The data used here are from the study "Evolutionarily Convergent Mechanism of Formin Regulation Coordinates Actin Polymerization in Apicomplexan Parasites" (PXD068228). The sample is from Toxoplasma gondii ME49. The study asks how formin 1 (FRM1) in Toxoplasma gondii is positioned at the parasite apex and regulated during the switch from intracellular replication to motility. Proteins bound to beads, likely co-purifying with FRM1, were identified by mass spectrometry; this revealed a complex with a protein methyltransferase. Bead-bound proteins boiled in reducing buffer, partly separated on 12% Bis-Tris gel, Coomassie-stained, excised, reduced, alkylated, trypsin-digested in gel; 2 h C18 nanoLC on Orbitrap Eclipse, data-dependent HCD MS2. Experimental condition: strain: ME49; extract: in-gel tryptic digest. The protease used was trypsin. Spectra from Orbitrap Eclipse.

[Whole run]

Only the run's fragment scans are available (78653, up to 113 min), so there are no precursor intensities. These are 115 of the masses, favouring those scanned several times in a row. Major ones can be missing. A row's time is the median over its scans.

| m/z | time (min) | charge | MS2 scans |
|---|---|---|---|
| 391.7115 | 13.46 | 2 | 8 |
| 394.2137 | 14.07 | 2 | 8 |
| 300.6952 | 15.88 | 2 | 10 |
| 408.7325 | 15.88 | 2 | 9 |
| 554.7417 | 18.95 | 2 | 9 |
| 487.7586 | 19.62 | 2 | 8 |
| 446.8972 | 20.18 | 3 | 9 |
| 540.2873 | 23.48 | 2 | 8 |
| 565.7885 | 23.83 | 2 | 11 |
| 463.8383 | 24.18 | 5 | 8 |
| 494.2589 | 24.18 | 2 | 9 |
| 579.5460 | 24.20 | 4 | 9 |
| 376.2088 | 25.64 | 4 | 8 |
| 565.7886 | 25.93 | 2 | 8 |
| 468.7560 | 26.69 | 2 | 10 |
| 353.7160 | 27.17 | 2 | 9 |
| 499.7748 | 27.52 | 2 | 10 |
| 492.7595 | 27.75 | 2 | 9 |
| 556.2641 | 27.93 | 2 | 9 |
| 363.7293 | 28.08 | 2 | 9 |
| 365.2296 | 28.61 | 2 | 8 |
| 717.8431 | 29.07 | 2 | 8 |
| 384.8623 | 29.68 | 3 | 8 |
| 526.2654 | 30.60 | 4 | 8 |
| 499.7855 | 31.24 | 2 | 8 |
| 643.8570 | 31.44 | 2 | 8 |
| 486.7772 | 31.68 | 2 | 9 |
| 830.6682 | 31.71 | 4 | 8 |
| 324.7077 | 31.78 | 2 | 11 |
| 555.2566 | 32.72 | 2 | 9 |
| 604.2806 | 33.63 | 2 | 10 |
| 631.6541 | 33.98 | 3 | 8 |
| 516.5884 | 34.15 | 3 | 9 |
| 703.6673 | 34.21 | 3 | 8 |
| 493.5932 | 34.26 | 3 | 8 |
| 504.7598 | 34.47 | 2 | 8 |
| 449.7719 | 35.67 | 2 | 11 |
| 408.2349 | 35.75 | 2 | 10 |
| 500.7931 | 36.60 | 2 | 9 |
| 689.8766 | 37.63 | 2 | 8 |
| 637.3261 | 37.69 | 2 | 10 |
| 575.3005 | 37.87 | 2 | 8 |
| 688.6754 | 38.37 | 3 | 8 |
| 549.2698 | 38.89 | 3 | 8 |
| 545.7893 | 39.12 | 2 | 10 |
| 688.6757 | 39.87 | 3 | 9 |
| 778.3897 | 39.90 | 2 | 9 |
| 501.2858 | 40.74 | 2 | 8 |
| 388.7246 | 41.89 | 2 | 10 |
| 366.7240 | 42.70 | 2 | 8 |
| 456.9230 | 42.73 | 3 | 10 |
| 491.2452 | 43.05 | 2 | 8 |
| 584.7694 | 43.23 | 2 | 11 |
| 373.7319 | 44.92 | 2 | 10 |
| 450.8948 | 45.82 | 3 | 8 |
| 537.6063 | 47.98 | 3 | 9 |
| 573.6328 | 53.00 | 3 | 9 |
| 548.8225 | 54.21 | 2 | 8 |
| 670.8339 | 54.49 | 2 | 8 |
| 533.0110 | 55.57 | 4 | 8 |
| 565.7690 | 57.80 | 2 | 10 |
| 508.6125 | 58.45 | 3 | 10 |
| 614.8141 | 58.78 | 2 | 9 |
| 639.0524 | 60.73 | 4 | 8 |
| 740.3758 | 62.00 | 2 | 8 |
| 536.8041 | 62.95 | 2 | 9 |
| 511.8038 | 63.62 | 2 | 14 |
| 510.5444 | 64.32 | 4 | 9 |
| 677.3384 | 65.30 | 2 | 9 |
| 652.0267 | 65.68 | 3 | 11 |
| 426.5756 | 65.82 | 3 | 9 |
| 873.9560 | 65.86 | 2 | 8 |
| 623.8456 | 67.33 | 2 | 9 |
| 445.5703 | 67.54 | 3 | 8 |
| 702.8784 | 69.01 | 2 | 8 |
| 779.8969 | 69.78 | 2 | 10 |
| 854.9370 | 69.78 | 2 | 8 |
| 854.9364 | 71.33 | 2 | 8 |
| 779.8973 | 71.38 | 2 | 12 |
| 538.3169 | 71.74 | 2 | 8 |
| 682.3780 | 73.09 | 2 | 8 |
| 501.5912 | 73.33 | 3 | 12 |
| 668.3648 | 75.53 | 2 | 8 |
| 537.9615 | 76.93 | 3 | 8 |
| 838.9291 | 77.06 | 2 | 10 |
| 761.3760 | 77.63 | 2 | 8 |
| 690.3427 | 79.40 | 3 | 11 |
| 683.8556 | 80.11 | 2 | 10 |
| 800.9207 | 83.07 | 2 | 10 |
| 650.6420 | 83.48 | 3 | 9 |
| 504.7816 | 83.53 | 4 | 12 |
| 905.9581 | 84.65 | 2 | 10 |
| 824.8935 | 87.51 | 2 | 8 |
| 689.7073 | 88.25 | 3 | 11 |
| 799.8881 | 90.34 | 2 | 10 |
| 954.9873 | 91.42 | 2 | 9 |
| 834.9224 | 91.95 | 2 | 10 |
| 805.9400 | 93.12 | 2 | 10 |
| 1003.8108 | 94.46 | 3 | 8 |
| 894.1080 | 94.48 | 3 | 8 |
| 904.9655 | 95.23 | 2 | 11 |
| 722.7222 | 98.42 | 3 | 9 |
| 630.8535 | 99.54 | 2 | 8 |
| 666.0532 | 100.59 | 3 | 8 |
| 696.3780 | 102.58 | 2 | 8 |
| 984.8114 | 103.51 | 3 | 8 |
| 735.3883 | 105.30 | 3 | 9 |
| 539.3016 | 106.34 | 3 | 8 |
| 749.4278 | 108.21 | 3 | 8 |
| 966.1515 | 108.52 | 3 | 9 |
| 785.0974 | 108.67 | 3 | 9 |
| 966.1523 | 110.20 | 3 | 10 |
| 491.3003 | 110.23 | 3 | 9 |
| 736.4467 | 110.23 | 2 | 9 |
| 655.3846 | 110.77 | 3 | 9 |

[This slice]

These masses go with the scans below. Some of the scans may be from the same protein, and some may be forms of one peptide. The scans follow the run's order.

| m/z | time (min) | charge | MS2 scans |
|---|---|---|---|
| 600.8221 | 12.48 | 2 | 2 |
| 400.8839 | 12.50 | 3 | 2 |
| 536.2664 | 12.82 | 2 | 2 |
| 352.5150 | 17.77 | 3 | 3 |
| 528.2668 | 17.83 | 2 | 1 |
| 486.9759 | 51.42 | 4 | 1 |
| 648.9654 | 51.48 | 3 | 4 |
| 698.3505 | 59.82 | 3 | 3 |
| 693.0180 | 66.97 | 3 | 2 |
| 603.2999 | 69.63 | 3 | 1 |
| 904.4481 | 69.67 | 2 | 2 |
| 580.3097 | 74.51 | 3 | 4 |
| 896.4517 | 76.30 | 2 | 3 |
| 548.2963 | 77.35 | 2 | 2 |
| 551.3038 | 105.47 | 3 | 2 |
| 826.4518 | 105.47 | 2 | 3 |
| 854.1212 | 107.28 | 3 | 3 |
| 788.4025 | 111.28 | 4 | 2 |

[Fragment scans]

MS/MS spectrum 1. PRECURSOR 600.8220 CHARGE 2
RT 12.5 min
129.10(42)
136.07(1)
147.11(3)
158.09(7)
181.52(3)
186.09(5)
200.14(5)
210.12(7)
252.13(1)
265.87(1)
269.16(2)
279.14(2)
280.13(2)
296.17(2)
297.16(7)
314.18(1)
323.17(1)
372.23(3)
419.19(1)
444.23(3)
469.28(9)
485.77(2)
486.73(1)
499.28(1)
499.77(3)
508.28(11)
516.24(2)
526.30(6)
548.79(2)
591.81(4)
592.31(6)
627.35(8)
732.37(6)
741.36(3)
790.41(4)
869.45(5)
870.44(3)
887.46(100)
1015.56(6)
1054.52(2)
Peptide matches:
  NAKPYTGPPQK [99%]
From: NADH:ubiquinone reductase (non-electrogenic) (TGME49_288830, S8EWS1)
What each peak is:
m/z 129.10: y1-H2O
m/z 136.07: Imm-Y
m/z 147.11: y1
m/z 158.09: a2
m/z 186.09: b2
m/z 200.14: int AK
m/z 252.13: int GPP
m/z 296.17: b3-H2O
m/z 297.16: b3-NH3
m/z 314.18: b3
m/z 323.17: int PPQ
m/z 372.23: y3
m/z 419.19: int PYTG
m/z 444.23: y8++
m/z 469.28: y4
m/z 499.28: y9-H2O++
m/z 499.77: y9-NH3++
m/z 508.28: y9++
m/z 516.24: int PYTGP
m/z 526.30: y5
m/z 592.31: prec-NH3++
m/z 627.35: y6
m/z 732.37: b7
m/z 790.41: y7
m/z 869.45: y8-H2O
m/z 870.44: y8-NH3
m/z 887.46: y8
m/z 1015.56: y9
m/z 1054.52: b10

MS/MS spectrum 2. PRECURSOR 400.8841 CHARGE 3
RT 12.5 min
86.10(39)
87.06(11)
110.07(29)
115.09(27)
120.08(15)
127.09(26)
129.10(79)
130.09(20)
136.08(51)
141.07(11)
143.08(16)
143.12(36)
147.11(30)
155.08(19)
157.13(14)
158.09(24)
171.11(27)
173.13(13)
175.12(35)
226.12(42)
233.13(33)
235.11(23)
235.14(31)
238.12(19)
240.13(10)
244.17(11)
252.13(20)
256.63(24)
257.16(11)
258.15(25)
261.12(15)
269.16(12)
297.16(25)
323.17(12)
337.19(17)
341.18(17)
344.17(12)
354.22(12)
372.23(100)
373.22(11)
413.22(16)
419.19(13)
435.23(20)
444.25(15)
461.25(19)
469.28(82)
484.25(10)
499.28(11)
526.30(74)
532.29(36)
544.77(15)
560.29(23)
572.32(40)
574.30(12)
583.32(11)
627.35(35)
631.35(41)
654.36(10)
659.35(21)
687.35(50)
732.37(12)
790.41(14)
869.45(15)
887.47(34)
The same neutral mass as scan 1, in a different charge state and at about the same time. The peaks in common include that scan's b7, y1, y3, y4, y5, y6, y7 and y8.
Peptide matches:
  NAKPYTGPPQK [99%]
From: NADH:ubiquinone reductase (non-electrogenic) (TGME49_288830, S8EWS1)
What each peak is:
m/z 87.06: a1
m/z 129.10: y1-H2O
m/z 130.09: y1-NH3
m/z 136.08: Imm-Y
m/z 147.11: y1
m/z 158.09: a2
m/z 235.14: y4++
m/z 252.13: int GPP
m/z 257.16: y2-H2O
m/z 258.15: y2-NH3
m/z 297.16: b3-NH3
m/z 323.17: int PPQ
m/z 354.22: y3-H2O
m/z 372.23: y3
m/z 419.19: int PYTG
m/z 435.23: y8-H2O++
m/z 469.28: y4
m/z 499.28: y9-H2O++
m/z 526.30: y5
m/z 574.30: b5
m/z 627.35: y6
m/z 732.37: b7
m/z 790.41: y7
m/z 869.45: y8-H2O
m/z 887.47: y8

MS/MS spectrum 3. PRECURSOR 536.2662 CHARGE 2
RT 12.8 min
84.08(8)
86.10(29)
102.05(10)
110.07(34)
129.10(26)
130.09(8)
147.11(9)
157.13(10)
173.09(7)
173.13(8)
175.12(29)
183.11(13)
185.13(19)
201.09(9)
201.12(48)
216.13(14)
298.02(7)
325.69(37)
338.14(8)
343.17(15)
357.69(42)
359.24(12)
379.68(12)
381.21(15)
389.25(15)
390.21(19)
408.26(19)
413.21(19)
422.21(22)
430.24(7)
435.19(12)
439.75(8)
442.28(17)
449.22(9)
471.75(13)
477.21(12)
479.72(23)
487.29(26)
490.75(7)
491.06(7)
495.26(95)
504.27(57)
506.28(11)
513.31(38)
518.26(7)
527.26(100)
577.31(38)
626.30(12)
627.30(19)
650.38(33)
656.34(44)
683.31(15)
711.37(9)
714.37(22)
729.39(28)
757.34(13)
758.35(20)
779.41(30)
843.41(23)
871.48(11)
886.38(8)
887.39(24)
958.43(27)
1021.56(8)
Peptide matches:
  EVEHAM[+15.9949]AIR [99%]
From: NADH:ubiquinone reductase (non-electrogenic) (TGME49_288830, S8EWS1)
What each peak is:
m/z 86.10: Imm-L/I
m/z 102.05: a1
m/z 110.07: Imm-H
m/z 175.12: y1
m/z 201.12: a2
m/z 325.69: y6-CH4SO++
m/z 357.69: y6++
m/z 359.24: y3
m/z 390.21: y7-CH4SO++
m/z 413.21: y7-H2O++
m/z 422.21: y7++
m/z 439.75: y8-CH4SO++
m/z 442.28: y4-CH4SO
m/z 471.75: y8++
m/z 477.21: b4-H2O
m/z 504.27: prec-CH4SO++
m/z 506.28: y4
m/z 513.31: y5-CH4SO
m/z 527.26: prec-H2O++
m/z 577.31: y5
m/z 650.38: y6-CH4SO
m/z 714.37: y6
m/z 779.41: y7-CH4SO
m/z 843.41: y7

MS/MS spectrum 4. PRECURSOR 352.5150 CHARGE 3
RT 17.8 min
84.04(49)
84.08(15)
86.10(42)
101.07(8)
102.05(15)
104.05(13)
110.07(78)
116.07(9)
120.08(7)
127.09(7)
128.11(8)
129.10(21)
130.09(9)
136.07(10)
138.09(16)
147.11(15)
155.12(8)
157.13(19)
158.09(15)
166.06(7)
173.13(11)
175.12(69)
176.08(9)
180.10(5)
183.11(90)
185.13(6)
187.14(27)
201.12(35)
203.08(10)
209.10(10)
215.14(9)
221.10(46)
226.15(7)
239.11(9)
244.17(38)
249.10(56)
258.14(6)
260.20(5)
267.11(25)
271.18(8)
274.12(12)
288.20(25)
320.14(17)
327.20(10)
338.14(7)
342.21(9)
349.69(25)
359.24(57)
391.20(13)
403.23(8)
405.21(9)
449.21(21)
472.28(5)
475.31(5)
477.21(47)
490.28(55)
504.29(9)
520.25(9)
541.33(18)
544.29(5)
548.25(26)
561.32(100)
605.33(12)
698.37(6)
Relative to scan 3, this peptide measures about 15.99 Da lighter. The peaks in common include scan 3's y1 and y3. Moved by the same mass, divided by the ion's charge: scan 3's y4 to 490.28, y5 to 561.32, y6 to 698.37, y6++ to 349.69.
Peptide matches:
  EVEHAMAIR [99%]
From: NADH:ubiquinone reductase (non-electrogenic) (TGME49_288830, S8EWS1)
What each peak is:
m/z 84.04: Imm-E-H2O
m/z 86.10: Imm-L/I
m/z 102.05: a1
m/z 104.05: Imm-M
m/z 110.07: Imm-H
m/z 157.13: int AI-CO
m/z 158.09: y1-NH3
m/z 175.12: y1
m/z 185.13: int AI
m/z 201.12: a2
m/z 203.08: int AM
m/z 209.10: int HA
m/z 239.11: int EH-CO
m/z 249.10: int EH-H2O
m/z 267.11: int EH
m/z 271.18: y2-NH3
m/z 274.12: int AMA
m/z 288.20: y2
m/z 320.14: int EHA-H2O
m/z 338.14: int EHA
m/z 342.21: y3-NH3
m/z 349.69: y6++
m/z 359.24: y3
m/z 405.21: y7-H2O++
m/z 477.21: b4-H2O
m/z 490.28: y4
m/z 544.29: y5-NH3
m/z 548.25: b5-H2O
m/z 561.32: y5
m/z 698.37: y6

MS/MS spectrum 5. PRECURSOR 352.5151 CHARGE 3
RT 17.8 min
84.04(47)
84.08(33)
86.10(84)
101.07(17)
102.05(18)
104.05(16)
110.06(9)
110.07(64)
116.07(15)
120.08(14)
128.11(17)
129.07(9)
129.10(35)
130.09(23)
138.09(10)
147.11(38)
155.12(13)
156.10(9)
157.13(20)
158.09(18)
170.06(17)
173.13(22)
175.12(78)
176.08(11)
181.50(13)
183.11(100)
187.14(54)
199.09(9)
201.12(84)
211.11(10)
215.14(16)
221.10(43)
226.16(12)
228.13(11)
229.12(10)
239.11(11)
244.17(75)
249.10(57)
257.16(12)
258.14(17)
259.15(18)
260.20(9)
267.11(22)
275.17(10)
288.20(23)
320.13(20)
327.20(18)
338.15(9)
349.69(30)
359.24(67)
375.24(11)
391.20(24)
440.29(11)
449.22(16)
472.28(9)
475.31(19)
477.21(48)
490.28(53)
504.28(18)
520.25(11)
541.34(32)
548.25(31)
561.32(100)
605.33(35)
The same precursor as scan 4 and at about the same time. The peaks in common include that scan's y1, y2, y3, y4, y5 and y6++.
Peptide matches:
  EVEHAMAIR [99%]
From: NADH:ubiquinone reductase (non-electrogenic) (TGME49_288830, S8EWS1)
What each peak is:
m/z 84.04: Imm-E-H2O
m/z 86.10: Imm-L/I
m/z 102.05: a1
m/z 104.05: Imm-M
m/z 110.07: Imm-H
m/z 158.09: y1-NH3
m/z 175.12: y1
m/z 201.12: a2
m/z 211.11: b2-H2O
m/z 229.12: b2
m/z 239.11: int EH-CO
m/z 249.10: int EH-H2O
m/z 267.11: int EH
m/z 288.20: y2
m/z 349.69: y6++
m/z 359.24: y3
m/z 477.21: b4-H2O
m/z 490.28: y4
m/z 548.25: b5-H2O
m/z 561.32: y5

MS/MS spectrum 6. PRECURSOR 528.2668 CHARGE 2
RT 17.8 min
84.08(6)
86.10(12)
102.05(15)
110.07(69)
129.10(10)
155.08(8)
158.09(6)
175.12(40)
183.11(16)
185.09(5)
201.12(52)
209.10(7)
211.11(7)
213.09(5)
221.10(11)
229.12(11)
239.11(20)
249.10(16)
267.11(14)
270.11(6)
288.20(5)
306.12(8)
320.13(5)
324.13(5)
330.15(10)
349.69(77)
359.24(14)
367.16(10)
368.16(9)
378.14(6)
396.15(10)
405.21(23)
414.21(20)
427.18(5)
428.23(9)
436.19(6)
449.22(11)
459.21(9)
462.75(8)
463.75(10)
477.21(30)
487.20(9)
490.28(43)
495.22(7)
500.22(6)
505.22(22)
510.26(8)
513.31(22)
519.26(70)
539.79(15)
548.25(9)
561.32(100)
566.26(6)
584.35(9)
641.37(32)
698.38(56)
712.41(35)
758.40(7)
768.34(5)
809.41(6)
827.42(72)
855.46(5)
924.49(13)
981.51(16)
The same neutral mass as scan 4, in a different charge state and at about the same time. Recurring here: scan 4's y1, y2, y3, y4, y5, y6 and y6++.
Peptide matches:
  EVEHAMAIR [99%]
From: NADH:ubiquinone reductase (non-electrogenic) (TGME49_288830, S8EWS1)
What each peak is:
m/z 86.10: Imm-L/I
m/z 102.05: a1
m/z 110.07: Imm-H
m/z 158.09: y1-NH3
m/z 175.12: y1
m/z 201.12: a2
m/z 209.10: int HA
m/z 211.11: b2-H2O
m/z 229.12: b2
m/z 239.11: int EH-CO
m/z 249.10: int EH-H2O
m/z 267.11: int EH
m/z 288.20: y2
m/z 349.69: y6++
m/z 359.24: y3
m/z 405.21: y7-H2O++
m/z 414.21: y7++
m/z 463.75: y8++
m/z 477.21: b4-H2O
m/z 490.28: y4
m/z 495.22: b4
m/z 519.26: prec-H2O++
m/z 548.25: b5-H2O
m/z 561.32: y5
m/z 566.26: b5
m/z 698.38: y6
m/z 768.34: b7
m/z 809.41: y7-H2O
m/z 827.42: y7

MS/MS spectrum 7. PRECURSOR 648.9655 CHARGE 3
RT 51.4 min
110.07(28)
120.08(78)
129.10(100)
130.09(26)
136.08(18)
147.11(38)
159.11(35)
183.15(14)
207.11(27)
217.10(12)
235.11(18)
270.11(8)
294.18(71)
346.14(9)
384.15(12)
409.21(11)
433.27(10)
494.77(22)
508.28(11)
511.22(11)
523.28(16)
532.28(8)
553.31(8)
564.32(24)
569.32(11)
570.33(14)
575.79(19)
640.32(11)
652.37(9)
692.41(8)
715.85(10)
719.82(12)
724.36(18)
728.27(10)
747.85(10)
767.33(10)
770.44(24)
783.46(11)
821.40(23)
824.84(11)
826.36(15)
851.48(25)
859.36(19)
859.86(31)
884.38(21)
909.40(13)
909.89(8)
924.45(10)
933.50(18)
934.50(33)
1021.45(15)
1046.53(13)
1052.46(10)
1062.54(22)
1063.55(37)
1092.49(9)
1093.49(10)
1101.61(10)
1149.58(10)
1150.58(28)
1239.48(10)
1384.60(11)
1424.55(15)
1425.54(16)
Peptide matches:
  KVADFYEAHC[+57.0215]TDVDFK [99%]
From: NADH:ubiquinone reductase (non-electrogenic) (TGME49_288830, S8EWS1)
What each peak is:
m/z 110.07: Imm-H
m/z 120.08: Imm-F
m/z 129.10: y1-H2O
m/z 130.09: y1-NH3
m/z 136.08: Imm-Y
m/z 147.11: y1
m/z 294.18: y2
m/z 409.21: y3
m/z 508.28: y4
m/z 511.22: y8++
m/z 724.36: b6
m/z 826.36: b14++
m/z 859.36: y14++
m/z 859.86: y14++ 13C
m/z 884.38: y7
m/z 924.45: b8
m/z 1021.45: y8
m/z 1092.49: y9
m/z 1093.49: y9 13C
m/z 1384.60: y11

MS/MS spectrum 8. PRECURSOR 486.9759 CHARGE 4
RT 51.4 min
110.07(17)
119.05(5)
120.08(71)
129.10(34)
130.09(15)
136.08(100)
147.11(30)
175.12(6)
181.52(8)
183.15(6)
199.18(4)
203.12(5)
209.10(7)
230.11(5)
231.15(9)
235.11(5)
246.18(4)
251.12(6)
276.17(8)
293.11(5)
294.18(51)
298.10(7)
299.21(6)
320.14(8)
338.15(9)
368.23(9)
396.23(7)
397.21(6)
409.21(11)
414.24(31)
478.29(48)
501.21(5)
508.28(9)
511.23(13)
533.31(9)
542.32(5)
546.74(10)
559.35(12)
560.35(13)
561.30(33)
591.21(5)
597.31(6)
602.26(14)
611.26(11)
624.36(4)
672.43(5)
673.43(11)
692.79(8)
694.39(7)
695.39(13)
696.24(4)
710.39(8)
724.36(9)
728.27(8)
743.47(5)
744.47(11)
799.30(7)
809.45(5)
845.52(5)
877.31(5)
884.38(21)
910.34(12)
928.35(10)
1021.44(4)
Same neutral mass as scan 7, at another charge and at about the same time. Recurring here: that scan's y1, y2, y3, y4, y7, y8 and y8++.
Peptide matches:
  KVADFYEAHC[+57.0215]TDVDFK [99%]
From: NADH:ubiquinone reductase (non-electrogenic) (TGME49_288830, S8EWS1)
What each peak is:
m/z 110.07: Imm-H
m/z 120.08: Imm-F
m/z 129.10: y1-H2O
m/z 130.09: y1-NH3
m/z 136.08: Imm-Y
m/z 147.11: y1
m/z 209.10: int AH
m/z 276.17: y2-H2O
m/z 293.11: int YE
m/z 294.18: y2
m/z 298.10: int HC[+57.0215]
m/z 299.21: b3
m/z 320.14: int EAH-H2O
m/z 338.15: int EAH
m/z 396.23: b4-H2O
m/z 397.21: b4-NH3
m/z 409.21: y3
m/z 414.24: b4
m/z 501.21: int YEAH
m/z 508.28: y4
m/z 511.23: y8++
m/z 533.31: a5
m/z 546.74: y9++
m/z 561.30: b5
m/z 692.79: y11++
m/z 884.38: y7
m/z 1021.44: y8

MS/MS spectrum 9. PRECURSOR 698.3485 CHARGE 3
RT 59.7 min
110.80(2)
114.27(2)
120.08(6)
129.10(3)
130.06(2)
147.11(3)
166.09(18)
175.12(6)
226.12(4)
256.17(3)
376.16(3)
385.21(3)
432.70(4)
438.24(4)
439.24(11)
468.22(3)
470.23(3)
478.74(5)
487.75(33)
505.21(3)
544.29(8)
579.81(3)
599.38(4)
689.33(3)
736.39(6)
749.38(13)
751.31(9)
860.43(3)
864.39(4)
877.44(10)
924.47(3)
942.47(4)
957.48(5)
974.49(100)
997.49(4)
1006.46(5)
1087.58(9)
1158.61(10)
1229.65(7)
Peptide matches:
  VM[+15.9949]NNFELAALPQTSEKER [99%]
From: NADH:ubiquinone reductase (non-electrogenic) (TGME49_288830, S8EWS1)
What each peak is:
m/z 120.08: Imm-F
m/z 175.12: y1
m/z 226.12: int PQ
m/z 256.17: int LAA
m/z 376.16: int NNF
m/z 385.21: int ELAA
m/z 478.74: y8-H2O++
m/z 487.75: y8++
m/z 544.29: y9++
m/z 579.81: y10++
m/z 736.39: y13++
m/z 749.38: y6
m/z 751.31: b6
m/z 864.39: b7
m/z 877.44: y7
m/z 942.47: b9-CH4SO
m/z 974.49: y8
m/z 997.49: y17++
m/z 1006.46: b9
m/z 1087.58: y9
m/z 1158.61: y10
m/z 1229.65: y11

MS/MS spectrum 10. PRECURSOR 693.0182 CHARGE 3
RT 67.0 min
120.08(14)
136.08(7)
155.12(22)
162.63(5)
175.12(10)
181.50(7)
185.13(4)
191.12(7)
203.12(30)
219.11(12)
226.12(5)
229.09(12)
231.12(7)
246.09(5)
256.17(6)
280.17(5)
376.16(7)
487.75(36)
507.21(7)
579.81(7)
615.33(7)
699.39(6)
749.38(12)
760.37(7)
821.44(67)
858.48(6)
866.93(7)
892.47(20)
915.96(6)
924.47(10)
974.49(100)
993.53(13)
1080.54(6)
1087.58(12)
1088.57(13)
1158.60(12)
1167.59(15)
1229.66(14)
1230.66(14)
Compared with scan 9, this peptide measures about 15.99 Da lighter. The peaks in common include scan 9's y1, y6, y8, y8++, y9, y10, y10++ and y11.
Peptide matches:
  VMNNFELAALPQTSEKER [90%]
From: NADH:ubiquinone reductase (non-electrogenic) (TGME49_288830, S8EWS1)
What each peak is:
m/z 120.08: Imm-F
m/z 175.12: y1
m/z 185.13: int LA
m/z 203.12: a2
m/z 226.12: int PQ
m/z 229.09: int NN
m/z 231.12: b2
m/z 246.09: int MN
m/z 256.17: int LAA
m/z 487.75: y8++
m/z 507.21: int MNNF
m/z 579.81: y10++
m/z 615.33: y11++
m/z 749.38: y6
m/z 866.93: y15++
m/z 974.49: y8
m/z 1087.58: y9
m/z 1158.60: y10
m/z 1229.66: y11
m/z 1230.66: y11 13C

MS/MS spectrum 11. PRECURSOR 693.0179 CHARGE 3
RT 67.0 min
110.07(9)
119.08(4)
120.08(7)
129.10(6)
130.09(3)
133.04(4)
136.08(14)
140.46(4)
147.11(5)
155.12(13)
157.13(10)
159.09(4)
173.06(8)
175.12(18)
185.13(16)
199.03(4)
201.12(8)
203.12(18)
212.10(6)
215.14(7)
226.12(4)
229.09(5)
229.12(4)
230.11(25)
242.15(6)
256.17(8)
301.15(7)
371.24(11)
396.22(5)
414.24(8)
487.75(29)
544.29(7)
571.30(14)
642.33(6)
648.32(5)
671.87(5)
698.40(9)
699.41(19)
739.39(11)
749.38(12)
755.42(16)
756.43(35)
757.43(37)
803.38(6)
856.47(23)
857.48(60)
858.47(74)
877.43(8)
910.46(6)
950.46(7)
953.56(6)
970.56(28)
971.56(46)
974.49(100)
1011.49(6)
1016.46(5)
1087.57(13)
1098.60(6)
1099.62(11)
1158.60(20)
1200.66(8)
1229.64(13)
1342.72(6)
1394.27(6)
Same precursor as scan 10 and at about the same time. Recurring here: scan 10's y1, y6, y8, y8++, y9, y10 and y11.
Peptide matches:
  VMNNFELAALPQTSEKER [99%]
From: NADH:ubiquinone reductase (non-electrogenic) (TGME49_288830, S8EWS1)
What each peak is:
m/z 120.08: Imm-F
m/z 175.12: y1
m/z 203.12: a2
m/z 256.17: int LAA
m/z 487.75: y8++
m/z 544.29: y9++
m/z 571.30: y10-NH3++
m/z 648.32: y5
m/z 671.87: y12++
m/z 749.38: y6
m/z 877.43: y7
m/z 974.49: y8
m/z 1087.57: y9
m/z 1158.60: y10
m/z 1229.64: y11
m/z 1342.72: y12

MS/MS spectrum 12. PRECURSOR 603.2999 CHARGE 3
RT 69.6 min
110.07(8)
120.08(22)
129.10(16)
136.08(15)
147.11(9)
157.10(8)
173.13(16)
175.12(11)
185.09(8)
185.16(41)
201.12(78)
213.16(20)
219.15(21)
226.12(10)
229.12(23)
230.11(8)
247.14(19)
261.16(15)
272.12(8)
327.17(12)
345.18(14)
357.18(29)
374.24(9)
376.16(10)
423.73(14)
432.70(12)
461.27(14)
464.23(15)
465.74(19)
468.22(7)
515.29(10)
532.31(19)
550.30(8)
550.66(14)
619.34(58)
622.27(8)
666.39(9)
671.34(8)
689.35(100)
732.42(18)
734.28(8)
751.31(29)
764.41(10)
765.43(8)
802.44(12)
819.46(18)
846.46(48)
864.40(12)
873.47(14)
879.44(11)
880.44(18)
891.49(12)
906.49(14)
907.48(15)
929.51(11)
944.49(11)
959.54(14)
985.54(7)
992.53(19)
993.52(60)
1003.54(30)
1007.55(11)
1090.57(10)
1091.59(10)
Compared with scan 9, this peptide measures about 285.15 Da lighter. Shared peaks include that scan's b6 and b7. Shifted by that mass, divided by the ion's charge: that scan's y6 to 464.23 (y4 here), y8 to 689.35 (y6 here), y8++ to 345.18 (y6++ here), y9 to 802.44 (y7 here), y10 to 873.47 (y8 here).
Peptide matches:
  VM[+15.9949]NNFELAALPQTSEK [99%]
From: NADH:ubiquinone reductase (non-electrogenic) (TGME49_288830, S8EWS1)
What each peak is:
m/z 120.08: Imm-F
m/z 129.10: y1-H2O
m/z 147.11: y1
m/z 327.17: int PQT
m/z 345.18: y6++
m/z 464.23: y4
m/z 622.27: b5
m/z 671.34: y6-H2O
m/z 689.35: y6
m/z 734.28: b6-NH3
m/z 751.31: b6
m/z 802.44: y7
m/z 864.40: b7
m/z 873.47: y8

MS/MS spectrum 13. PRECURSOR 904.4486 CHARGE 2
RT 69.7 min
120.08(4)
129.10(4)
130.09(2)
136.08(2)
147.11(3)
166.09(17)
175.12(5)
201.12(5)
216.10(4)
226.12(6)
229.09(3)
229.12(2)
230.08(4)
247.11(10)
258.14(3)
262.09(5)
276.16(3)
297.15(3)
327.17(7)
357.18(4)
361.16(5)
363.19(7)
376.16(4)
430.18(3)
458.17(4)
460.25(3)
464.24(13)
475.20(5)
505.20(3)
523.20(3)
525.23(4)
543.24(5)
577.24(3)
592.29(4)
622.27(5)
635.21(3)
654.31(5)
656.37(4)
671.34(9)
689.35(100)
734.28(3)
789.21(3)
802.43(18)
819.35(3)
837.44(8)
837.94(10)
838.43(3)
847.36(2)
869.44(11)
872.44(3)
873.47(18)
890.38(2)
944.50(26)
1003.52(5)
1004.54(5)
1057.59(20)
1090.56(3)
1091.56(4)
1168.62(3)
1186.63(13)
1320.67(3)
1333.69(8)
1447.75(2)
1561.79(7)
Same neutral mass as scan 12, at another charge and at about the same time. The peaks in common include scan 12's b5, y1, y4, y6, y7 and y8.
Peptide matches:
  VM[+15.9949]NNFELAALPQTSEK [99%]
From: NADH:ubiquinone reductase (non-electrogenic) (TGME49_288830, S8EWS1)
What each peak is:
m/z 120.08: Imm-F
m/z 129.10: y1-H2O
m/z 130.09: y1-NH3
m/z 147.11: y1
m/z 226.12: int PQ
m/z 229.09: int NN
m/z 247.11: b2
m/z 258.14: y2-H2O
m/z 262.09: int M[+15.9949]N
m/z 276.16: y2
m/z 297.15: b3-CH4SO
m/z 327.17: int PQT
m/z 361.16: b3
m/z 363.19: y3
m/z 376.16: int NNF
m/z 458.17: b4-NH3
m/z 464.24: y4
m/z 475.20: b4
m/z 505.20: int NNFE
m/z 523.20: int M[+15.9949]NNF
m/z 543.24: int PQTSE
m/z 592.29: y5
m/z 622.27: b5
m/z 671.34: y6-H2O
m/z 689.35: y6
m/z 734.28: b6-NH3
m/z 802.43: y7
m/z 847.36: b7-NH3
m/z 873.47: y8
m/z 944.50: y9
m/z 1057.59: y10
m/z 1168.62: y11-H2O
m/z 1186.63: y11
m/z 1333.69: y12
m/z 1447.75: y13
m/z 1561.79: y14

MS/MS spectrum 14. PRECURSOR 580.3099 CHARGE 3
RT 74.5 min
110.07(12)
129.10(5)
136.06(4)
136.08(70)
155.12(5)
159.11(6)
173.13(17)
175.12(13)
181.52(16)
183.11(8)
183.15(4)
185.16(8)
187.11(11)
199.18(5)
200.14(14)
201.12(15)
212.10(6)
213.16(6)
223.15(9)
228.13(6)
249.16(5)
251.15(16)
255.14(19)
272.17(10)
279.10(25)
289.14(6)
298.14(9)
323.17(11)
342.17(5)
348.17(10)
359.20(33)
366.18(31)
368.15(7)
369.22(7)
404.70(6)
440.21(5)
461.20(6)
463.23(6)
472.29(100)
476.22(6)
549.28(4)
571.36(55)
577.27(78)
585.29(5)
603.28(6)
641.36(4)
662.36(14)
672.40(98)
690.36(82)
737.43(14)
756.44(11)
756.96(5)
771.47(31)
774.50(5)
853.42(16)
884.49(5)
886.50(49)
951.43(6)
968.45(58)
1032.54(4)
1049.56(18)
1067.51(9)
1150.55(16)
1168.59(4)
Peptide matches:
  HLDPNIYDVTVISPR [99%]
From: NADH:ubiquinone reductase (non-electrogenic) (TGME49_288830, S8EWS1)
What each peak is:
m/z 110.07: Imm-H
m/z 136.08: Imm-Y
m/z 173.13: int VT-CO
m/z 175.12: y1
m/z 183.11: int VT-H2O
m/z 185.16: int VI-CO
m/z 201.12: int VT
m/z 212.10: int PN
m/z 213.16: int VI
m/z 223.15: a2
m/z 228.13: y4-NH3++
m/z 251.15: b2
m/z 255.14: y2-NH3
m/z 272.17: y2
m/z 279.10: int YD
m/z 289.14: b5++
m/z 342.17: y3-NH3
m/z 348.17: b3-H2O
m/z 359.20: y3
m/z 366.18: b3
m/z 440.21: int LDPN
m/z 463.23: b4
m/z 472.29: y4
m/z 476.22: b8-NH3++
m/z 549.28: a5
m/z 571.36: y5
m/z 577.27: b5
m/z 603.28: int PNIYD
m/z 662.36: a6
m/z 672.40: y6
m/z 690.36: b6
m/z 771.47: y7
m/z 853.42: b7
m/z 886.50: y8
m/z 951.43: b8-NH3
m/z 968.45: b8
m/z 1032.54: y9-NH3
m/z 1049.56: y9
m/z 1067.51: b9
m/z 1150.55: b10-H2O

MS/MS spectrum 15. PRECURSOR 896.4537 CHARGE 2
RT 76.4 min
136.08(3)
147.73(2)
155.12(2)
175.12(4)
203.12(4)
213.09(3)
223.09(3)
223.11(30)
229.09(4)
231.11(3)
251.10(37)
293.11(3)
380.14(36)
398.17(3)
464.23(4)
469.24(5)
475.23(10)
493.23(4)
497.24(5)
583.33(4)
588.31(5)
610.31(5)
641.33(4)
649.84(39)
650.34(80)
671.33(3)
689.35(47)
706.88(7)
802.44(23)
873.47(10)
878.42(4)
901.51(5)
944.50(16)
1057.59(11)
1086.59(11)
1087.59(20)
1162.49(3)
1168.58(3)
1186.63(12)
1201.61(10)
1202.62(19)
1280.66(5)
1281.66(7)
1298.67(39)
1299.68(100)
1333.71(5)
Compared with scan 12, the neutral mass is about 15.99 Da lighter. Shared peaks include that scan's y4, y6, y7 and y8.
Peptide matches:
  VMNNFELAALPQTSEK [99%]
From: NADH:ubiquinone reductase (non-electrogenic) (TGME49_288830, S8EWS1)
What each peak is:
m/z 203.12: a2
m/z 231.11: b2
m/z 464.23: y4
m/z 671.33: y6-H2O
m/z 689.35: y6
m/z 802.44: y7
m/z 873.47: y8
m/z 944.50: y9
m/z 1057.59: y10
m/z 1186.63: y11
m/z 1333.71: y12

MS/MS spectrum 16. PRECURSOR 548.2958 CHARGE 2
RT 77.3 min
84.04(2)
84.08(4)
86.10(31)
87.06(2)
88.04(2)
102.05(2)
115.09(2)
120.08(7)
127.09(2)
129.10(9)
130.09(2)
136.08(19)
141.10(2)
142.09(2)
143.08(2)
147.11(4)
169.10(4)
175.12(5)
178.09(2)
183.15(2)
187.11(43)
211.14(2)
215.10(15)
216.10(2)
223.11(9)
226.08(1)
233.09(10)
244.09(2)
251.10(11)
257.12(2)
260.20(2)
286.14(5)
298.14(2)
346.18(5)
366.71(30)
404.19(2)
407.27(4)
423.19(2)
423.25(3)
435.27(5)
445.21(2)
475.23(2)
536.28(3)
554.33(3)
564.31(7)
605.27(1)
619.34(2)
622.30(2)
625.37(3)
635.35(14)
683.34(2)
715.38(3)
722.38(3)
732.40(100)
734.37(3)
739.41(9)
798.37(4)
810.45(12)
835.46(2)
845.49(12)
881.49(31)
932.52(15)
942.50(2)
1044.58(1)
Peptide matches:
  DVAANAFFLK [99%]
From: NADH:ubiquinone reductase (non-electrogenic) (TGME49_288830, S8EWS1)
What each peak is:
m/z 84.08: Imm-K-NH3
m/z 86.10: Imm-L/I
m/z 87.06: Imm-N
m/z 88.04: a1
m/z 120.08: Imm-F
m/z 129.10: y1-H2O
m/z 130.09: y1-NH3
m/z 147.11: y1
m/z 187.11: a2
m/z 215.10: b2
m/z 257.12: int AAN
m/z 260.20: y2
m/z 286.14: b3
m/z 404.19: int ANAF
m/z 407.27: y3
m/z 554.33: y4
m/z 625.37: y5
m/z 722.38: y6-NH3
m/z 739.41: y6
m/z 810.45: y7
m/z 881.49: y8
Another precursor seems to contribute: YSLPAEFLR (2+), giving y1 175.12, b2 251.10, y3 435.27, y4 564.31, y5 635.35, y6 732.40, y7 845.49, y8 932.52

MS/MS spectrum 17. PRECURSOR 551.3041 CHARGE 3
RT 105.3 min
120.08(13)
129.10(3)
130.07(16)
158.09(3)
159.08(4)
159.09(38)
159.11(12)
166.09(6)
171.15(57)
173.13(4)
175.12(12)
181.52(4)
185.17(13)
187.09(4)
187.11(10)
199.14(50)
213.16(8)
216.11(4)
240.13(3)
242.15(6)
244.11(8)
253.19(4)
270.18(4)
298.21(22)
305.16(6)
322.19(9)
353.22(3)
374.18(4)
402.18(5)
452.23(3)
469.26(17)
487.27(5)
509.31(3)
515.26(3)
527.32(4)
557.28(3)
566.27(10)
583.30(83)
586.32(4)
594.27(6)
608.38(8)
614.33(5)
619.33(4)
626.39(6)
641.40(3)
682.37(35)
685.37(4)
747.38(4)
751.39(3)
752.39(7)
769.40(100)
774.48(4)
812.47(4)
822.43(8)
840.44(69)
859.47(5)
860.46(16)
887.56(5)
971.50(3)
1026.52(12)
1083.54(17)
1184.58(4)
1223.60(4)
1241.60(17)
Peptide matches:
  VVVLGTGWASVNFFR [99%]
From: NADH:ubiquinone reductase (non-electrogenic) (TGME49_288830, S8EWS1)
What each peak is:
m/z 120.08: Imm-F
m/z 158.09: y1-NH3
m/z 159.08: int GT
m/z 159.09: Imm-W
m/z 159.11: int SV-CO
m/z 171.15: a2
m/z 175.12: y1
m/z 185.17: int VL-CO
m/z 187.11: int SV
m/z 199.14: b2
m/z 213.16: int VL
m/z 216.11: int GW-CO
m/z 244.11: int GW
m/z 270.18: int VLG
m/z 298.21: b3
m/z 305.16: y2-NH3
m/z 322.19: y2
m/z 402.18: int GTGW
m/z 452.23: y3-NH3
m/z 469.26: y3
m/z 566.27: y4-NH3
m/z 583.30: y4
m/z 608.38: b7-H2O
m/z 626.39: b7
m/z 682.37: y5
m/z 751.39: y6-H2O
m/z 769.40: y6
m/z 812.47: b8
m/z 822.43: y7-H2O
m/z 840.44: y7
m/z 1026.52: y8
m/z 1083.54: y9
m/z 1184.58: y10
m/z 1223.60: y11-H2O
m/z 1241.60: y11

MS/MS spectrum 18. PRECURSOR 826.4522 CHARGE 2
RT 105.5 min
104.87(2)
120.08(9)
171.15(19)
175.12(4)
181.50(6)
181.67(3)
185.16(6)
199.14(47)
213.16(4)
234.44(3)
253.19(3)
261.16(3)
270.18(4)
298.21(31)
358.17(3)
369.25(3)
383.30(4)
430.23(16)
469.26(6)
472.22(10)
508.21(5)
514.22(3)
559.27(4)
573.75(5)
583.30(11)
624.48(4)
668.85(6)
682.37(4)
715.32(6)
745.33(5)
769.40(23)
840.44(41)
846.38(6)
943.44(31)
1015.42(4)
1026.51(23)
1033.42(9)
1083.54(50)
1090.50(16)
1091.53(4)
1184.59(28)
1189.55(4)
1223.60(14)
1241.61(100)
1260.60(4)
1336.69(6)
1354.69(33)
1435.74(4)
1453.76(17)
The same neutral mass as scan 17, in a different charge state and at about the same time. The peaks in common include scan 17's y4, y5, y6, y7, y8, y9, y10 and y11.
Peptide matches:
  VVVLGTGWASVNFFR [99%]
From: NADH:ubiquinone reductase (non-electrogenic) (TGME49_288830, S8EWS1)
What each peak is:
m/z 120.08: Imm-F
m/z 171.15: a2
m/z 175.12: y1
m/z 185.16: int VL-CO
m/z 199.14: b2
m/z 213.16: int VL
m/z 270.18: int VLG
m/z 298.21: b3
m/z 369.25: int VVLG
m/z 469.26: y3
m/z 583.30: y4
m/z 668.85: y12-H2O++
m/z 682.37: y5
m/z 769.40: y6
m/z 840.44: y7
m/z 1026.51: y8
m/z 1083.54: y9
m/z 1184.59: y10
m/z 1223.60: y11-H2O
m/z 1241.61: y11
m/z 1336.69: y12-H2O
m/z 1354.69: y12
m/z 1435.74: y13-H2O
m/z 1453.76: y13

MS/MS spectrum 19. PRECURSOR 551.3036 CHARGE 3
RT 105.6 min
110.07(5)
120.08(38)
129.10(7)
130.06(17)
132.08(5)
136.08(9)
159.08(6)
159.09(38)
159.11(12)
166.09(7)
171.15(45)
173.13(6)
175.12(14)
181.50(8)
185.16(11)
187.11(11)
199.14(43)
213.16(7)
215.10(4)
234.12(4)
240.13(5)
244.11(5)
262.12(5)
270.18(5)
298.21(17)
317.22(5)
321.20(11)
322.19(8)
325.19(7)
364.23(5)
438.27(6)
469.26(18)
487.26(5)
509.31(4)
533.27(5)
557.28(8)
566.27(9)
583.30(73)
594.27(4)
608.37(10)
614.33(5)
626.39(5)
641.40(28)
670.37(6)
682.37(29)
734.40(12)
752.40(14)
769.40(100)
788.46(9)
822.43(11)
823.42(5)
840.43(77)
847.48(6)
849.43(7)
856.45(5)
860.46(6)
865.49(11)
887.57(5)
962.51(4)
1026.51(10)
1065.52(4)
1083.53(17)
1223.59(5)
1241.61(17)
The same neutral mass as scan 18, in a different charge state and at about the same time. The peaks in common include scan 18's y3, y4, y5, y6, y7, y8, y9 and y11.
Peptide matches:
  VVVLGTGWASVNFFR [99%]
From: NADH:ubiquinone reductase (non-electrogenic) (TGME49_288830, S8EWS1)
What each peak is:
m/z 120.08: Imm-F
m/z 159.08: int GT
m/z 159.09: Imm-W
m/z 159.11: int SV-CO
m/z 171.15: a2
m/z 175.12: y1
m/z 185.16: int VL-CO
m/z 187.11: int SV
m/z 199.14: b2
m/z 213.16: int VL
m/z 234.12: int NF-CO
m/z 244.11: int GW
m/z 262.12: int NF
m/z 270.18: int VLG
m/z 298.21: b3
m/z 322.19: y2
m/z 469.26: y3
m/z 533.27: y9-H2O++
m/z 566.27: y4-NH3
m/z 583.30: y4
m/z 626.39: b7
m/z 682.37: y5
m/z 769.40: y6
m/z 822.43: y7-H2O
m/z 840.43: y7
m/z 865.49: b9-H2O
m/z 1026.51: y8
m/z 1065.52: y9-H2O
m/z 1083.53: y9
m/z 1223.59: y11-H2O
m/z 1241.61: y11
Another precursor seems to contribute: HILPFGSLFPGGILGK (3+), giving y3 317.22, b3 364.23, y7 641.40, y8 788.46

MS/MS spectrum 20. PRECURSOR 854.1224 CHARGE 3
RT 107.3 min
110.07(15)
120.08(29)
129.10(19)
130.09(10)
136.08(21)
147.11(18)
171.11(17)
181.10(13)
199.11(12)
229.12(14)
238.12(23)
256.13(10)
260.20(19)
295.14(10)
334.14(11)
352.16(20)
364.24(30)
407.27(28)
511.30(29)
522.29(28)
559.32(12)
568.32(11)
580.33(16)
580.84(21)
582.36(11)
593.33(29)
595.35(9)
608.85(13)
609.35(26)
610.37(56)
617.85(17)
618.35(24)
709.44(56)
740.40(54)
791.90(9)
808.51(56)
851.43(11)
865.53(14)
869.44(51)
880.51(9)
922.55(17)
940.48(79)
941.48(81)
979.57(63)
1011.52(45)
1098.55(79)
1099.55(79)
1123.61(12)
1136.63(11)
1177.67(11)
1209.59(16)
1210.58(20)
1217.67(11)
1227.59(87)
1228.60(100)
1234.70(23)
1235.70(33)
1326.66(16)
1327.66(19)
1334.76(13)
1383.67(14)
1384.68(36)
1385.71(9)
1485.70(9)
Peptide matches:
  LLHFVVVGGGPTGVESAAEFADFIK [99%]
From: NADH:ubiquinone reductase (non-electrogenic) (TGME49_288830, S8EWS1)
What each peak is:
m/z 110.07: Imm-H
m/z 120.08: Imm-F
m/z 129.10: y1-H2O
m/z 130.09: y1-NH3
m/z 147.11: y1
m/z 171.11: int PT-CO
m/z 181.10: int PT-H2O
m/z 199.11: int PT
m/z 229.12: int VE
m/z 238.12: int GPT-H2O
m/z 256.13: int GPT
m/z 260.20: y2
m/z 334.14: int FAD
m/z 364.24: b3
m/z 407.27: y3
m/z 511.30: b4
m/z 522.29: y4
m/z 580.33: b12-H2O++
m/z 580.84: b12-H2O++ 13C
m/z 593.33: y5
m/z 608.85: b13-H2O++
m/z 610.37: b5
m/z 617.85: b13++
m/z 618.35: b13++ 13C
m/z 709.44: b6
m/z 740.40: y6
m/z 808.51: b7
m/z 851.43: y7-H2O
m/z 865.53: b8
m/z 869.44: y7
m/z 922.55: b9
m/z 940.48: y8
m/z 941.48: y8 13C
m/z 979.57: b10
m/z 1011.52: y9
m/z 1098.55: y10
m/z 1099.55: y10 13C
m/z 1177.67: b12
m/z 1209.59: y11-H2O
m/z 1210.58: y11-H2O 13C
m/z 1227.59: y11
m/z 1228.60: y11 13C
m/z 1234.70: b13
m/z 1235.70: b13 13C
m/z 1326.66: y12
m/z 1327.66: y12 13C
m/z 1383.67: y13

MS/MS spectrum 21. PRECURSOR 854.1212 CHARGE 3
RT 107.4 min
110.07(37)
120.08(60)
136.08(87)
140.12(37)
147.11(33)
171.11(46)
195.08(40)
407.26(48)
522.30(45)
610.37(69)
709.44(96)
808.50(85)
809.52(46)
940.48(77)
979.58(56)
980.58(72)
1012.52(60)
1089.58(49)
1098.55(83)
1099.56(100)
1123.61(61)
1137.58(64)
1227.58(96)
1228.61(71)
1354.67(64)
The same precursor as scan 20 and at about the same time. Recurring here: scan 20's b7, b10, y1, y3, y4, y8, y10 and y11.
Peptide matches:
  LLHFVVVGGGPTGVESAAEFADFIK [90%]
From: NADH:ubiquinone reductase (non-electrogenic) (TGME49_288830, S8EWS1)
What each peak is:
m/z 110.07: Imm-H
m/z 120.08: Imm-F
m/z 147.11: y1
m/z 407.26: y3
m/z 522.30: y4
m/z 610.37: b5
m/z 709.44: b6
m/z 808.50: b7
m/z 940.48: y8
m/z 979.58: b10
m/z 1098.55: y10
m/z 1099.56: y10 13C
m/z 1227.58: y11

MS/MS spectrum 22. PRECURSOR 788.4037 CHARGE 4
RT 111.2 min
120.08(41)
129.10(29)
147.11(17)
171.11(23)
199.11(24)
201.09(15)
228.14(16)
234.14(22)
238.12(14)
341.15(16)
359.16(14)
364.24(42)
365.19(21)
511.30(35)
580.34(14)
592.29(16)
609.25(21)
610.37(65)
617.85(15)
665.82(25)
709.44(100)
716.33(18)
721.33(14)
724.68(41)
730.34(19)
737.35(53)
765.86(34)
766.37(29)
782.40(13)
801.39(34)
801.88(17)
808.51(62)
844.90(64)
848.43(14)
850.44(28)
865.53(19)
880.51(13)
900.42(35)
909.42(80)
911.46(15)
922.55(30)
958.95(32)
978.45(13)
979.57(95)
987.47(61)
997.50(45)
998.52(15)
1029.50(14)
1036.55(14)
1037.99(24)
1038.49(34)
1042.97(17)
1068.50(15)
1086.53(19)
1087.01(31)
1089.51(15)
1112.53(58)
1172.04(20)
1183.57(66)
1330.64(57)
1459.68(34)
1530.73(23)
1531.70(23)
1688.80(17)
Against scan 20, this peptide measures about 590.24 Da heavier. Recurring here: scan 20's b5, b6, b7, b8, b9, b10, b13++ and y1. Shifted by that mass: scan 20's y2 to 850.44 (y7 here), y3 to 997.50 (y8 here), y4 to 1112.53 (y9 here), y5 to 1183.57 (y10 here), y6 to 1330.64 (y11 here).
Peptide matches:
  LLHFVVVGGGPTGVESAAEFADFIKEDMSK [99%]
From: NADH:ubiquinone reductase (non-electrogenic) (TGME49_288830, S8EWS1)
What each peak is:
m/z 120.08: Imm-F
m/z 129.10: y1-H2O
m/z 147.11: y1
m/z 171.11: int PT-CO
m/z 199.11: int PT
m/z 201.09: int AE
m/z 234.14: y2
m/z 359.16: int ESAA
m/z 364.24: b3
m/z 365.19: y3
m/z 511.30: b4
m/z 580.34: b12-H2O++
m/z 592.29: y10++
m/z 609.25: y5
m/z 610.37: b5
m/z 617.85: b13++
m/z 665.82: y11++
m/z 709.44: b6
m/z 721.33: y12-H2O++
m/z 724.68: y20+++
m/z 730.34: y12++
m/z 737.35: y6
m/z 765.86: y13++
m/z 801.39: y14++
m/z 808.51: b7
m/z 844.90: y15++
m/z 850.44: y7
m/z 865.53: b8
m/z 900.42: y16-H2O++
m/z 909.42: y16++
m/z 922.55: b9
m/z 958.95: y17++
m/z 978.45: y18-H2O++
m/z 979.57: b10
m/z 987.47: y18++
m/z 997.50: y8
m/z 1037.99: y19++
m/z 1038.49: y19++ 13C
m/z 1086.53: y20++
m/z 1112.53: y9
m/z 1172.04: y23++
m/z 1183.57: y10
m/z 1330.64: y11
m/z 1459.68: y12
m/z 1530.73: y13
m/z 1688.80: y15

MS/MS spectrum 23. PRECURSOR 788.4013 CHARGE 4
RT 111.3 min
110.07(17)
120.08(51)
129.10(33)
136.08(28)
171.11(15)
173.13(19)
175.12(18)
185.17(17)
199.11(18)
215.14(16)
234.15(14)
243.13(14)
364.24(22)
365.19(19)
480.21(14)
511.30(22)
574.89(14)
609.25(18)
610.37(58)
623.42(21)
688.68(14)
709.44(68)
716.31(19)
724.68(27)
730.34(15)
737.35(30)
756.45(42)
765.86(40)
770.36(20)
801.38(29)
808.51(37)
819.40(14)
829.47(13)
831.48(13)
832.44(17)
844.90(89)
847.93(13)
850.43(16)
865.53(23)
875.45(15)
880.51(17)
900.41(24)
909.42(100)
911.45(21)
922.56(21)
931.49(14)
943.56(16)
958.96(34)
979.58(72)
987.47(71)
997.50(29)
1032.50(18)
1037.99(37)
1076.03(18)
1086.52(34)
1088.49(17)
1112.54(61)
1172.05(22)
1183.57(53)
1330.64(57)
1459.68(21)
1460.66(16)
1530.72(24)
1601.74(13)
The same precursor as scan 22 and at about the same time. Recurring here: that scan's y15++, y16++, y17++, y18++, y19++, y20++, y20+++ and y23++.
Peptide matches:
  LLHFVVVGGGPTGVESAAEFADFIKEDMSK [99%]
From: NADH:ubiquinone reductase (non-electrogenic) (TGME49_288830, S8EWS1)
What each peak is:
m/z 110.07: Imm-H
m/z 120.08: Imm-F
m/z 129.10: y1-H2O
m/z 171.11: int PT-CO
m/z 199.11: int PT
m/z 234.15: y2
m/z 364.24: b3
m/z 365.19: y3
m/z 480.21: y4
m/z 511.30: b4
m/z 609.25: y5
m/z 610.37: b5
m/z 709.44: b6
m/z 724.68: y20+++
m/z 730.34: y12++
m/z 737.35: y6
m/z 765.86: y13++
m/z 801.38: y14++
m/z 808.51: b7
m/z 832.44: y7-H2O
m/z 844.90: y15++
m/z 850.43: y7
m/z 865.53: b8
m/z 900.41: y16-H2O++
m/z 909.42: y16++
m/z 922.56: b9
m/z 958.96: y17++
m/z 979.58: b10
m/z 987.47: y18++
m/z 997.50: y8
m/z 1037.99: y19++
m/z 1086.52: y20++
m/z 1112.54: y9
m/z 1172.05: y23++
m/z 1183.57: y10
m/z 1330.64: y11
m/z 1459.68: y12
m/z 1530.72: y13
m/z 1601.74: y14

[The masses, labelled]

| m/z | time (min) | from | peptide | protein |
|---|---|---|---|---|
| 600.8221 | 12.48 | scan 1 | NAKPYTGPPQK | NADH:ubiquinone reductase (non-electrogenic) (S8EWS1) |
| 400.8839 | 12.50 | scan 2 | NAKPYTGPPQK | NADH:ubiquinone reductase (non-electrogenic) (S8EWS1) |
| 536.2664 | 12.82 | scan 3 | EVEHAM[+15.9949]AIR | NADH:ubiquinone reductase (non-electrogenic) (S8EWS1) |
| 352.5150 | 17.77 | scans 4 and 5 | EVEHAMAIR | NADH:ubiquinone reductase (non-electrogenic) (S8EWS1) |
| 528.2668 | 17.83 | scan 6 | EVEHAMAIR | NADH:ubiquinone reductase (non-electrogenic) (S8EWS1) |
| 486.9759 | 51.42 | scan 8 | KVADFYEAHC[+57.0215]TDVDFK | NADH:ubiquinone reductase (non-electrogenic) (S8EWS1) |
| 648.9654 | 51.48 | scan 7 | KVADFYEAHC[+57.0215]TDVDFK | NADH:ubiquinone reductase (non-electrogenic) (S8EWS1) |
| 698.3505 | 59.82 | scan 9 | VM[+15.9949]NNFELAALPQTSEKER | NADH:ubiquinone reductase (non-electrogenic) (S8EWS1) |
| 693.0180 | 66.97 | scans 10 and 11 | VMNNFELAALPQTSEKER | NADH:ubiquinone reductase (non-electrogenic) (S8EWS1) |
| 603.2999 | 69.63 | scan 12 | VM[+15.9949]NNFELAALPQTSEK | NADH:ubiquinone reductase (non-electrogenic) (S8EWS1) |
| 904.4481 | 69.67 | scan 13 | VM[+15.9949]NNFELAALPQTSEK | NADH:ubiquinone reductase (non-electrogenic) (S8EWS1) |
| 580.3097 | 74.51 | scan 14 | HLDPNIYDVTVISPR | NADH:ubiquinone reductase (non-electrogenic) (S8EWS1) |
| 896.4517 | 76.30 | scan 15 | VMNNFELAALPQTSEK | NADH:ubiquinone reductase (non-electrogenic) (S8EWS1) |
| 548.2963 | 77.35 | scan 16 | DVAANAFFLK | NADH:ubiquinone reductase (non-electrogenic) (S8EWS1) |
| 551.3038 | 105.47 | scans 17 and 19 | VVVLGTGWASVNFFR | NADH:ubiquinone reductase (non-electrogenic) (S8EWS1) |
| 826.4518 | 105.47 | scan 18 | VVVLGTGWASVNFFR | NADH:ubiquinone reductase (non-electrogenic) (S8EWS1) |
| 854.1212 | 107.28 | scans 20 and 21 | LLHFVVVGGGPTGVESAAEFADFIK | NADH:ubiquinone reductase (non-electrogenic) (S8EWS1) |
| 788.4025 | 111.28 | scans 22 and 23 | LLHFVVVGGGPTGVESAAEFADFIKEDMSK | NADH:ubiquinone reductase (non-electrogenic) (S8EWS1) |

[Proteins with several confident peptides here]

- Scans 1, 2, 3, 4, 5, 6, 7, 8, 9, 10, 11, 12, 13, 14, 15, 16, 17, 18, 19, 20, 21, 22 and 23: 10 peptides of NADH:ubiquinone reductase (non-electrogenic) (TGME49_288830, S8EWS1). These scans cover residues 143-183, 219-234, 270-288, 291-308 and 311-340 of its 657 residues.